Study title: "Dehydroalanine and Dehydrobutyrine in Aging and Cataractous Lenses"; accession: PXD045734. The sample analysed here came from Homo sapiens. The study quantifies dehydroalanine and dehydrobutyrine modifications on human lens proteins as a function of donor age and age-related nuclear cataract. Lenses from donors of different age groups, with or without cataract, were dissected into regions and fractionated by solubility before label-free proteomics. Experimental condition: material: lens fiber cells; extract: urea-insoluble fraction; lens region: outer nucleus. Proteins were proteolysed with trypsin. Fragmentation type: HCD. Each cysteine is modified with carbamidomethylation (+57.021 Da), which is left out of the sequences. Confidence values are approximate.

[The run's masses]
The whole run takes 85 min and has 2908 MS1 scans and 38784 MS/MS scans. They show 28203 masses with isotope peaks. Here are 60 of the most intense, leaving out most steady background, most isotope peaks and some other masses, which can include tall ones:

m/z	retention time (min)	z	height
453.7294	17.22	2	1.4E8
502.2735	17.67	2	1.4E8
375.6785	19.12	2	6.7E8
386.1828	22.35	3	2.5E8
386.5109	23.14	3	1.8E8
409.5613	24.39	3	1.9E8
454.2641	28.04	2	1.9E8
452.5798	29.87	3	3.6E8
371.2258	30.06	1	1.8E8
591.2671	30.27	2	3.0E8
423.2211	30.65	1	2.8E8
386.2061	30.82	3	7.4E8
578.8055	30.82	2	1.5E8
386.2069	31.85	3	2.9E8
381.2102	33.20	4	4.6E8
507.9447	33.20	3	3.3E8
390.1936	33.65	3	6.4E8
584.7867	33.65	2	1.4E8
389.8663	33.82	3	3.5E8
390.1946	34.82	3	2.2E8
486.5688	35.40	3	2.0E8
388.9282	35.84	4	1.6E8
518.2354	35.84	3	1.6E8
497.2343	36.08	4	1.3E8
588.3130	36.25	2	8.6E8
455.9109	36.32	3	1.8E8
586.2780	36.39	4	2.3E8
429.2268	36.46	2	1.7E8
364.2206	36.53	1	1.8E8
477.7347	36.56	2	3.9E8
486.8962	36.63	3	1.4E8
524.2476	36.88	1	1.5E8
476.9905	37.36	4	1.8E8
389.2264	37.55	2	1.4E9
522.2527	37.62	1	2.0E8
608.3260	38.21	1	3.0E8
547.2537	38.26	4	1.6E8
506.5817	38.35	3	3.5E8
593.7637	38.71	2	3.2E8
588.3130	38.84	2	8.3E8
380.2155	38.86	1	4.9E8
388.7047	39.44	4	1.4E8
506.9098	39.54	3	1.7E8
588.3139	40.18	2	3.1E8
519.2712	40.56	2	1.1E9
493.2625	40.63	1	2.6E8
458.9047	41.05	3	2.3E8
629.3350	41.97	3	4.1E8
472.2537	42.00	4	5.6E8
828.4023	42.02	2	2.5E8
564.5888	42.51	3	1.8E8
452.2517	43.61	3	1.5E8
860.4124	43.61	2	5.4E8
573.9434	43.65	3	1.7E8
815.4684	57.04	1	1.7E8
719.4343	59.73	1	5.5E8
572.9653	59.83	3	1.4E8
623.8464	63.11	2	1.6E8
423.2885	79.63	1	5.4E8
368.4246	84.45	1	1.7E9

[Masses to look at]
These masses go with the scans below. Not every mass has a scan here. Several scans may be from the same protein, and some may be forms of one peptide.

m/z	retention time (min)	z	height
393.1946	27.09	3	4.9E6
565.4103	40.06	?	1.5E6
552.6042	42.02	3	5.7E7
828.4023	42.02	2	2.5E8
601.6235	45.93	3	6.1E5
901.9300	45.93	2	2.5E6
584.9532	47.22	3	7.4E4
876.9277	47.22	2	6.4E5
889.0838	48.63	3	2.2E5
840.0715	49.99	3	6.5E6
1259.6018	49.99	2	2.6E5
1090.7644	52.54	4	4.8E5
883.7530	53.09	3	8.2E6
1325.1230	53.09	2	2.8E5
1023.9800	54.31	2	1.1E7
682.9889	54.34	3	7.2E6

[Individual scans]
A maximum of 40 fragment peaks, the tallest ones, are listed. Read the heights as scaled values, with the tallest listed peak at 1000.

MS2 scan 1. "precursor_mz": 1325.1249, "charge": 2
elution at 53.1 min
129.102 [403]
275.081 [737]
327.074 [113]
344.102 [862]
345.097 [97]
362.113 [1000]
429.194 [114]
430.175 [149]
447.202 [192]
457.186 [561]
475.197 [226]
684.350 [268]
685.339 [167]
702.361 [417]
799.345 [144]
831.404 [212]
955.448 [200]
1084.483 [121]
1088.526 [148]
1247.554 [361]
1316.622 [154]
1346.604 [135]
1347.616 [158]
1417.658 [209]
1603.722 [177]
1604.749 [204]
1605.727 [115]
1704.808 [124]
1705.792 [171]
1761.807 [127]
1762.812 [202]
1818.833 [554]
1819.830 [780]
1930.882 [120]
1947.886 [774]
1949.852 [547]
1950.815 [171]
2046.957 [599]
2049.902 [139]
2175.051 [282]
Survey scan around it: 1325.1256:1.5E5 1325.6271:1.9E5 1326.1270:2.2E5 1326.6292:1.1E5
Peptide matches:
1) CNSIKVEGGTWAVYERPNFAGYM, confident
From: Gamma-crystallin S (CRYGS, P22914)
Labelled peaks: 275.081 -> b2, 344.102 -> b3-H2O, 362.113 -> b3, 447.202 -> a4, 457.186 -> b4-H2O, 475.197 -> b4, 684.350 -> b6-H2O, 685.339 -> b6-NH3, 702.361 -> b6, 799.345 -> y7, 831.404 -> b7, 955.448 -> y8, 1084.483 -> y9, 1247.554 -> y10, 1417.658 -> y12, 1603.722 -> y13, 1761.807 -> y15, 1762.812 -> y15 isotope, 1818.833 -> y16, 1819.830 -> y16 isotope, 1947.886 -> y17, 2046.957 -> y18, 2175.051 -> y19

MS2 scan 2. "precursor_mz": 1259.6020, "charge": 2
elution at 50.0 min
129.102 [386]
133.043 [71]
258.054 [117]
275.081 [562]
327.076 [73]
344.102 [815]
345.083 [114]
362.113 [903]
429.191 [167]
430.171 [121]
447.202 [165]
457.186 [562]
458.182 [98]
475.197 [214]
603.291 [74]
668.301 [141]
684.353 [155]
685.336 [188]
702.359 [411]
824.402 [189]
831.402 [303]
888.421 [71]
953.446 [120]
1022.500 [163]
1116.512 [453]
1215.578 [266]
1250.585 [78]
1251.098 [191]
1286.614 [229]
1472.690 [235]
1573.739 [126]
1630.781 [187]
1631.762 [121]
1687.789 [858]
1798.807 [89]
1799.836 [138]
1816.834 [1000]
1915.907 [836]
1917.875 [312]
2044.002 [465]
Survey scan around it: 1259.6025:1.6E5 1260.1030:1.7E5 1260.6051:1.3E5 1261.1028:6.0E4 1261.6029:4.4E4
Compared with scan 1, this peptide measures about 131.05 Da lighter. The peaks in common include that scan's b2, b3, b4, b6 and b7. Shifted by that mass: scan 1's y7 to 668.301 (y6 here), y8 to 824.402 (y7 here), y9 to 953.446 (y8 here), y10 to 1116.512 (y9 here), y12 to 1286.614 (y11 here).
Peptide matches:
1) CNSIKVEGGTWAVYERPNFAGY, confident
From: Gamma-crystallin S (CRYGS, P22914)
Labelled peaks: 133.043 -> a1, 258.054 -> b2-NH3, 275.081 -> b2, 344.102 -> b3-H2O, 345.083 -> b3-NH3, 362.113 -> b3, 447.202 -> a4, 457.186 -> b4-H2O, 475.197 -> b4, 603.291 -> b5, 668.301 -> y6, 684.353 -> b6-H2O, 685.336 -> b6-NH3, 702.359 -> b6, 824.402 -> y7, 831.402 -> b7, 888.421 -> b8, 953.446 -> y8, 1022.500 -> y18++, 1116.512 -> y9, 1215.578 -> y10, 1250.585 -> prec-H2O++, 1286.614 -> y11, 1472.690 -> y12, 1573.739 -> y13, 1630.781 -> y14, 1687.789 -> y15, 1798.807 -> y16-H2O, 1816.834 -> y16, 1915.907 -> y17, 2044.002 -> y18

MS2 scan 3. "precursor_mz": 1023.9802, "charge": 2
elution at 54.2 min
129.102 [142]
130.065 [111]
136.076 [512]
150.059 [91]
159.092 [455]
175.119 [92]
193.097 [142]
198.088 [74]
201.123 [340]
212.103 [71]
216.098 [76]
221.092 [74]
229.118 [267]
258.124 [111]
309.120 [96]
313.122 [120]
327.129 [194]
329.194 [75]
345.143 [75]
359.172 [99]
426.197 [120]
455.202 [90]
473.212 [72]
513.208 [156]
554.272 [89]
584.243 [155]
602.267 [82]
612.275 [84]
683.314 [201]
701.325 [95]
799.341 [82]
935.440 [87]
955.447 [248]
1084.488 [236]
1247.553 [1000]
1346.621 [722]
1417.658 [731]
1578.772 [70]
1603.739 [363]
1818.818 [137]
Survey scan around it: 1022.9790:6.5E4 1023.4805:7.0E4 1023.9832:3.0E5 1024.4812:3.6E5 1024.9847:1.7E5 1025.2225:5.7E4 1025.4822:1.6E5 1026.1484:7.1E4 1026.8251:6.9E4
Compared with scan 1, the neutral mass is about 602.29 Da lighter. Recurring here: that scan's y7, y8, y9, y10, y12, y13 and y16. Shifted by that mass: scan 1's b7 to 229.118 (b2 here).
Peptide matches:
1) VEGGTWAVYERPNFAGYM, confident
From: Gamma-crystallin S (CRYGS, P22914)
Labelled peaks: 136.076 -> Y immonium, 150.059 -> y1, 159.092 -> W immonium, 193.097 -> int GY-CO, 198.088 -> int GGT-H2O, 201.123 -> a2, 212.103 -> int PN, 216.098 -> int GGT, 221.092 -> int GY, 229.118 -> b2, 258.124 -> int WA, 313.122 -> y2, 345.143 -> int EGGT, 359.172 -> int TWA, 426.197 -> b5-H2O, 612.275 -> b6-H2O, 683.314 -> b7-H2O, 701.325 -> b7, 799.341 -> y7, 955.447 -> y8, 1084.488 -> y9, 1247.553 -> y10, 1346.621 -> y11, 1417.658 -> y12, 1603.739 -> y13, 1818.818 -> y16

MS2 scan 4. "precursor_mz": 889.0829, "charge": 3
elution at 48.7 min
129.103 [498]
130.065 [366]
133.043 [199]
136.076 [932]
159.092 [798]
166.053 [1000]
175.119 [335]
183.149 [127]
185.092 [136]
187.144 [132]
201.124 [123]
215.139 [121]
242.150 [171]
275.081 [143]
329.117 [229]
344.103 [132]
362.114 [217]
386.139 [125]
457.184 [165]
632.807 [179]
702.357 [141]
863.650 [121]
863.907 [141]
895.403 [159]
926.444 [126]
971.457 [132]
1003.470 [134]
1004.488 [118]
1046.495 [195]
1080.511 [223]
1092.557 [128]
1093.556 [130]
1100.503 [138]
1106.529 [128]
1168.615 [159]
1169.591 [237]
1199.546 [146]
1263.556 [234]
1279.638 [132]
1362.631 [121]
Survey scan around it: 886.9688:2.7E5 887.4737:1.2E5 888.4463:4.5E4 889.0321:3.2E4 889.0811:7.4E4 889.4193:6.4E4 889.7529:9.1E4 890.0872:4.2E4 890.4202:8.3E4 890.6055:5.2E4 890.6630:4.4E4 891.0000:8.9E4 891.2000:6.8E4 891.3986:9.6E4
Compared with scan 1, the neutral mass is about 15.99 Da heavier. The peaks in common include that scan's b2, b3 and b6. Shifted by that mass: that scan's y8 to 971.457, y10 to 1263.556.
Peptide matches:
1) CNSIKVEGGTWAVYERPNFAGYM(+15.99), confident
From: Gamma-crystallin S (CRYGS, P22914)
Labelled peaks: 133.043 -> a1, 136.076 -> Y immonium, 159.092 -> W immonium, 166.053 -> y1, 201.124 -> int SI, 275.081 -> b2, 329.117 -> y2, 344.103 -> b3-H2O, 362.114 -> b3, 386.139 -> y3, 457.184 -> y4, 702.357 -> b6, 971.457 -> y8, 1046.495 -> b10, 1100.503 -> y9, 1199.546 -> y10-CH4SO, 1263.556 -> y10, 1362.631 -> y11

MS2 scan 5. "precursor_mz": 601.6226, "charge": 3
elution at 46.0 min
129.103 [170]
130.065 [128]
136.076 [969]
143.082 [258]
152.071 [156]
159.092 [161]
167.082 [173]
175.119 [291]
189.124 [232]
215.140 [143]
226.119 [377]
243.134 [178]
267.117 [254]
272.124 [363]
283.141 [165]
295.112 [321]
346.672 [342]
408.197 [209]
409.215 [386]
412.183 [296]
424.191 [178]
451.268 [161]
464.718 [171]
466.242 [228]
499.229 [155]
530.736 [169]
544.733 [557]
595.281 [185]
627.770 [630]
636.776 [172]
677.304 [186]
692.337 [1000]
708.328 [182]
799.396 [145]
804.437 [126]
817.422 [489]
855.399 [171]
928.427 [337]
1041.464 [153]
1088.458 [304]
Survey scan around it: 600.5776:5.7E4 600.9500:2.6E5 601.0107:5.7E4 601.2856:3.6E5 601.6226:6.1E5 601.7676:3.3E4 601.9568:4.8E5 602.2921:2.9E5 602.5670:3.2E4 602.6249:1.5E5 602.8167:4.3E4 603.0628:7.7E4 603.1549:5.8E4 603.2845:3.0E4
Peptide matches:
1) MYILP(+15.99)QGEYPEYQR, fairly confident
2) M(+15.99)YILPQGEYPEYQR, doubtful
The site of the modification is ambiguous.
From: Gamma-crystallin S (CRYGS, P22914)
Labelled peaks (best match): 136.076 -> Y immonium, 175.119 -> y1, 267.117 -> a2, 295.112 -> b2, 346.672 -> y5++, 408.197 -> b3, 466.242 -> y3, 595.281 -> y4, 692.337 -> y5, 855.399 -> y6, 1041.464 -> y8

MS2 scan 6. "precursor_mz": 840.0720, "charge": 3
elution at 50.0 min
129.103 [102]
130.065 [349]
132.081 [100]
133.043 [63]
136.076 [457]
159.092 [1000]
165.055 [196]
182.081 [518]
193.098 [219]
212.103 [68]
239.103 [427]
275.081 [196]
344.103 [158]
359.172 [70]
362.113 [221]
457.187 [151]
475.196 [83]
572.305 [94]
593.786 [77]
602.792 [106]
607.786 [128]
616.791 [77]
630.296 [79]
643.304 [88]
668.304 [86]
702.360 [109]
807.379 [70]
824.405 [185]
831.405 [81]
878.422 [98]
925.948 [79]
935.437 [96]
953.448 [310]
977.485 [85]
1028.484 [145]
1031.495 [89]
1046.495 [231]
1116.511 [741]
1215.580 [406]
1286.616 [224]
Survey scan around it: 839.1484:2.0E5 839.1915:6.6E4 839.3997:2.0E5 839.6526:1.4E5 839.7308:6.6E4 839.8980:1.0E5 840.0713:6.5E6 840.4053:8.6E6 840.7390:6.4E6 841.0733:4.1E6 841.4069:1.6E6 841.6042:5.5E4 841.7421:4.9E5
The same neutral mass as scan 2, in a different charge state and at about the same time. Shared peaks include that scan's b6, b7, y6, y7, y8, y9, y10 and y11.
Peptide matches:
1) CNSIKVEGGTWAVYERPNFAGY, confident
From: Gamma-crystallin S (CRYGS, P22914)
Labelled peaks: 133.043 -> a1, 136.076 -> Y immonium, 159.092 -> W immonium, 182.081 -> y1, 212.103 -> int PN, 239.103 -> y2, 275.081 -> b2, 344.103 -> b3-H2O, 359.172 -> int TWA, 362.113 -> b3, 457.187 -> b4-H2O, 475.196 -> b4, 607.786 -> b11-H2O++, 616.791 -> b11++, 643.304 -> b12-H2O++, 668.304 -> y6, 702.360 -> b6, 807.379 -> y7-NH3, 824.405 -> y7, 831.405 -> b7, 925.948 -> b16++, 935.437 -> y8-H2O, 953.448 -> y8, 1028.484 -> b10-H2O, 1031.495 -> b18++, 1046.495 -> b10, 1116.511 -> y9, 1215.580 -> y10, 1286.616 -> y11

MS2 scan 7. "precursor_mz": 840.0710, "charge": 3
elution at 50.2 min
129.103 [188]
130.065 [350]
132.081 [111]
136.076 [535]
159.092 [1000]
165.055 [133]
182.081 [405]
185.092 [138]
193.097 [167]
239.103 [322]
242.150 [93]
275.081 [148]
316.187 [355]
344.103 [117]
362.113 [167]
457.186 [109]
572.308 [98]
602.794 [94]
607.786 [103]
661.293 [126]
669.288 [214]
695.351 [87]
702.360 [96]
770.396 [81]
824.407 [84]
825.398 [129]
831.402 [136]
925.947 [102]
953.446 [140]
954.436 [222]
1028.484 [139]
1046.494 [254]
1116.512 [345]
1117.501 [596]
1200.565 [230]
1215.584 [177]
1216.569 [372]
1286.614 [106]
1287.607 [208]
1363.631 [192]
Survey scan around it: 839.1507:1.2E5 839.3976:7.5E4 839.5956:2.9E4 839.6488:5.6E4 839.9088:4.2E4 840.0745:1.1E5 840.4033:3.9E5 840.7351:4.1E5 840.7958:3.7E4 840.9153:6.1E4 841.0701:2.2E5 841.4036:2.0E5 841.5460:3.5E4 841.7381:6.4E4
Same neutral mass as scan 2, at another charge and at about the same time. The peaks in common include scan 2's b3, b6, b7, y7, y8, y9, y10 and y11.
Peptide matches:
1) CNSIKVEGGTWAVYERPNFAGY, confident
From: Gamma-crystallin S (CRYGS, P22914)
Labelled peaks: 136.076 -> Y immonium, 159.092 -> W immonium, 182.081 -> y1, 239.103 -> y2, 275.081 -> b2, 344.103 -> b3-H2O, 362.113 -> b3, 457.186 -> b4-H2O, 607.786 -> b11-H2O++, 702.360 -> b6, 824.407 -> y7, 831.402 -> b7, 925.947 -> b16++, 953.446 -> y8, 1028.484 -> b10-H2O, 1046.494 -> b10, 1116.512 -> y9, 1215.584 -> y10, 1286.614 -> y11

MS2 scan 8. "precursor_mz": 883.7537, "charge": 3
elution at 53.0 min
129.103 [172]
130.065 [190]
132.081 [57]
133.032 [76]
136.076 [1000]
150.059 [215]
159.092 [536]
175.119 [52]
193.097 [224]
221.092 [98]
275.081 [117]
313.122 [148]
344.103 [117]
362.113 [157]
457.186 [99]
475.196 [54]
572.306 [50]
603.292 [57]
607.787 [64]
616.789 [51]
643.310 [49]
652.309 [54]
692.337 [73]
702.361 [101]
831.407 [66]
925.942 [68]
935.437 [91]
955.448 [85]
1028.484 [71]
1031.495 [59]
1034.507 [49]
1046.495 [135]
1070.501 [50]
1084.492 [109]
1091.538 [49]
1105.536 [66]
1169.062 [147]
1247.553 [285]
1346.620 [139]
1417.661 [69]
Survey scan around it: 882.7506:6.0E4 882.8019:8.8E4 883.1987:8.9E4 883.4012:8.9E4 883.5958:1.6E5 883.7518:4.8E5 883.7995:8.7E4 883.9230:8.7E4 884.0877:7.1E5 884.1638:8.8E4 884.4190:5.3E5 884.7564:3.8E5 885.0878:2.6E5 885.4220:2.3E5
The same neutral mass as scan 1, in a different charge state and at about the same time. The peaks in common include scan 1's b3, b4, b6, b7, y8, y9, y10 and y12.
Peptide matches:
1) CNSIKVEGGTWAVYERPNFAGYM, confident
From: Gamma-crystallin S (CRYGS, P22914)
Labelled peaks: 136.076 -> Y immonium, 150.059 -> y1, 159.092 -> W immonium, 193.097 -> int GY-CO, 221.092 -> int GY, 275.081 -> b2, 313.122 -> y2, 344.103 -> b3-H2O, 362.113 -> b3, 457.186 -> b4-H2O, 475.196 -> b4, 603.292 -> b5, 607.787 -> b11-H2O++, 616.789 -> b11++, 643.310 -> b12-H2O++, 652.309 -> b12++, 702.361 -> b6, 831.407 -> b7, 925.942 -> b16++, 955.448 -> y8, 1028.484 -> b10-H2O, 1031.495 -> b18++, 1046.495 -> b10, 1084.492 -> y9, 1169.062 -> b21++, 1247.553 -> y10, 1346.620 -> y11, 1417.661 -> y12

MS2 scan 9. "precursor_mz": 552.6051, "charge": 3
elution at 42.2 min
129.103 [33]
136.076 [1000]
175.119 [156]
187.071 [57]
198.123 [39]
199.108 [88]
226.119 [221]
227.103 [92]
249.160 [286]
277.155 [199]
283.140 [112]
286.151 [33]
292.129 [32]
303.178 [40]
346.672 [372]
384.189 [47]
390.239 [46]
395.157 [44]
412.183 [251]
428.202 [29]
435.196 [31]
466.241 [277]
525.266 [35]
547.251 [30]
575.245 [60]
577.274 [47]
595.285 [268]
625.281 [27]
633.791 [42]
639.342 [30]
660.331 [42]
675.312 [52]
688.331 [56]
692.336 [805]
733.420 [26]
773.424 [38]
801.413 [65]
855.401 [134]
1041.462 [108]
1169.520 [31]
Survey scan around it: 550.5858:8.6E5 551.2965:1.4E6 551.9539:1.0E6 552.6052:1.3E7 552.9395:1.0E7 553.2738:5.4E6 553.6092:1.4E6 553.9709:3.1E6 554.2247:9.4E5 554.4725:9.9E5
Relative to scan 5, this peptide measures about 147.05 Da lighter. The peaks in common include scan 5's y1, y3, y4, y5, y5++, y6 and y8.
Peptide matches:
1) YILPQGEYPEYQR, confident
From: Gamma-crystallin S (CRYGS, P22914)
Labelled peaks: 136.076 -> Y immonium, 175.119 -> y1, 187.071 -> int GE, 198.123 -> int PQ-CO, 199.108 -> int PE-CO, 226.119 -> int PQ, 227.103 -> int PE, 249.160 -> a2, 277.155 -> b2, 283.140 -> int PQG, 286.151 -> y2-NH3, 292.129 -> int YQ, 303.178 -> y2, 346.672 -> y5++, 390.239 -> b3, 412.183 -> int PQGE, 428.202 -> y6++, 466.241 -> y3, 575.245 -> int PQGEY, 577.274 -> y4-H2O, 595.285 -> y4, 625.281 -> y10-NH3++, 633.791 -> y10++, 675.312 -> y5-NH3, 692.336 -> y5, 773.424 -> a7, 801.413 -> b7, 855.401 -> y6, 1041.462 -> y8, 1169.520 -> y9

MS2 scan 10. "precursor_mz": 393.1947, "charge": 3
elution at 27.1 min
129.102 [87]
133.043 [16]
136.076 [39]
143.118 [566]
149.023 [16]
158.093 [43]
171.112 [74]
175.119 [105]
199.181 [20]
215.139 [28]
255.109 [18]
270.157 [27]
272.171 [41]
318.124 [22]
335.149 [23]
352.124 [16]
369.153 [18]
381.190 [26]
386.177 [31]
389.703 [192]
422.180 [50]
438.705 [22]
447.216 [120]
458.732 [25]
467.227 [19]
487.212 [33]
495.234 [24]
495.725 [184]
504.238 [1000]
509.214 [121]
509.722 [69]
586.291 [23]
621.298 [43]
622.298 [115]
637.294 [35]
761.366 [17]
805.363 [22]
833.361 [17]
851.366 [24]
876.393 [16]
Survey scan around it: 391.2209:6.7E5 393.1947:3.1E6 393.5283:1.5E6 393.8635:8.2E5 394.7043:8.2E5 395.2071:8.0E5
Peptide matches:
1) GLNDRLSSCR, confident
From: Gamma-crystallin S (CRYGS, P22914)
Labelled peaks: 133.043 -> C(cam) immonium, 143.118 -> a2, 158.093 -> y1-NH3, 171.112 -> b2, 175.119 -> y1, 255.109 -> y4++, 318.124 -> y2-NH3, 335.149 -> y2, 381.190 -> y6-NH3++, 386.177 -> int NDR, 389.703 -> y6++, 422.180 -> y3, 438.705 -> y7-NH3++, 447.216 -> y7++, 495.234 -> y8-H2O++, 495.725 -> y8-NH3++, 504.238 -> y8++, 509.214 -> y4, 622.298 -> y5, 761.366 -> y6-NH3, 876.393 -> y7-NH3

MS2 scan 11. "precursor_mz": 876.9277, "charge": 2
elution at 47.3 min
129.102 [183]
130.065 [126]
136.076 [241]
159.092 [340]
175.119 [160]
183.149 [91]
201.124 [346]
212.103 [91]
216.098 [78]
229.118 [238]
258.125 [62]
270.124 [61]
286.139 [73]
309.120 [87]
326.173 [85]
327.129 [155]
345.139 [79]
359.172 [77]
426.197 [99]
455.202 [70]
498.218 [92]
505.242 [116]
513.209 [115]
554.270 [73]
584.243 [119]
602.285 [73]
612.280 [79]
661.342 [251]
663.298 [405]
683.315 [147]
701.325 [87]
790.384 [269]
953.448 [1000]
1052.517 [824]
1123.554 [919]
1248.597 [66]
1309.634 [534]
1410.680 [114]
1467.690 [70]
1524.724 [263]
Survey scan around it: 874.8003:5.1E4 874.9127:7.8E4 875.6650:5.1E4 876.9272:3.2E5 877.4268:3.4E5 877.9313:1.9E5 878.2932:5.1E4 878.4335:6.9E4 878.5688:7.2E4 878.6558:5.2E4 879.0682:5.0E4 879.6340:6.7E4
Against scan 3, the neutral mass is about 294.11 Da lighter. The peaks in common include scan 3's b2 and b7. Moved by the same mass: that scan's y7 to 505.242 (y5 here), y8 to 661.342 (y6 here), y9 to 790.384 (y7 here), y10 to 953.448 (y8 here), y11 to 1052.517 (y9 here).
Peptide matches:
1) VEGGTWAVYERPNFAG, confident
From: Gamma-crystallin S (CRYGS, P22914)
Labelled peaks: 136.076 -> Y immonium, 159.092 -> W immonium, 201.124 -> a2, 212.103 -> int PN, 216.098 -> int GGT, 229.118 -> b2, 258.125 -> int WA, 286.139 -> b3, 345.139 -> int EGGT, 359.172 -> int TWA, 426.197 -> b5-H2O, 505.242 -> y5, 612.280 -> b6-H2O, 661.342 -> y6, 683.315 -> b7-H2O, 701.325 -> b7, 790.384 -> y7, 953.448 -> y8, 1052.517 -> y9, 1123.554 -> y10, 1248.597 -> b11, 1309.634 -> y11, 1410.680 -> y12, 1467.690 -> y13, 1524.724 -> y14

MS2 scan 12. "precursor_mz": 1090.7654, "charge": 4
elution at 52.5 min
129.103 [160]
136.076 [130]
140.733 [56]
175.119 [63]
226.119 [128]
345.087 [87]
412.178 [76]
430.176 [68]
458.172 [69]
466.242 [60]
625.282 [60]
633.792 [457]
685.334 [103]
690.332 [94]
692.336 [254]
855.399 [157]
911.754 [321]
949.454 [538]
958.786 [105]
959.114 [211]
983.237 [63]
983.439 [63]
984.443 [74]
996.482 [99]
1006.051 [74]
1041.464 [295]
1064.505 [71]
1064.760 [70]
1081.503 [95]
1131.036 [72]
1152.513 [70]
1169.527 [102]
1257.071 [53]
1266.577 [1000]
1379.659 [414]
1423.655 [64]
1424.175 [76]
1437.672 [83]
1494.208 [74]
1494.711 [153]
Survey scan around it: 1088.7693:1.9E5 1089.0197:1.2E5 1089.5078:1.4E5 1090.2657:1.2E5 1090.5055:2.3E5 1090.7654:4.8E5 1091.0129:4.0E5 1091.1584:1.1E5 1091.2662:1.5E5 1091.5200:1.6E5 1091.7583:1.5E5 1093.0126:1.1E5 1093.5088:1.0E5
Peptide matches: unassigned

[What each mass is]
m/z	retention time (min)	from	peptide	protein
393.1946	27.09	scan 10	GLNDRLSSCR	CRYGS
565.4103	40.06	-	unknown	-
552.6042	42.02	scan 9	YILPQGEYPEYQR	CRYGS
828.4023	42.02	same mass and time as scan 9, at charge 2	YILPQGEYPEYQR	CRYGS
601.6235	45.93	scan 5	MYILP(+15.99)QGEYPEYQR (site uncertain)	CRYGS
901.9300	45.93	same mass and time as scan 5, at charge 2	MYILP(+15.99)QGEYPEYQR (site uncertain)	CRYGS
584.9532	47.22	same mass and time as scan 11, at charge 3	VEGGTWAVYERPNFAG	CRYGS
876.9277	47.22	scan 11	VEGGTWAVYERPNFAG	CRYGS
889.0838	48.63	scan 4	CNSIKVEGGTWAVYERPNFAGYM(+15.99)	CRYGS
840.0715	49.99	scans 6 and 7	CNSIKVEGGTWAVYERPNFAGY	CRYGS
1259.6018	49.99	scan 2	CNSIKVEGGTWAVYERPNFAGY	CRYGS
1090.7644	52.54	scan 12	unknown	-
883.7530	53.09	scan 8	CNSIKVEGGTWAVYERPNFAGYM	CRYGS
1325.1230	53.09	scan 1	CNSIKVEGGTWAVYERPNFAGYM	CRYGS
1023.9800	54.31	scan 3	VEGGTWAVYERPNFAGYM	CRYGS
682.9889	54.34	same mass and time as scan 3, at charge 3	VEGGTWAVYERPNFAGYM	CRYGS

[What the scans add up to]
- Scans 1, 2, 3, 4, 5, 6, 7, 8, 9, 10 and 11: 7 peptides of Gamma-crystallin S (CRYGS, P22914). These scans cover residues 37-72 and 75-84 of its 178 residues.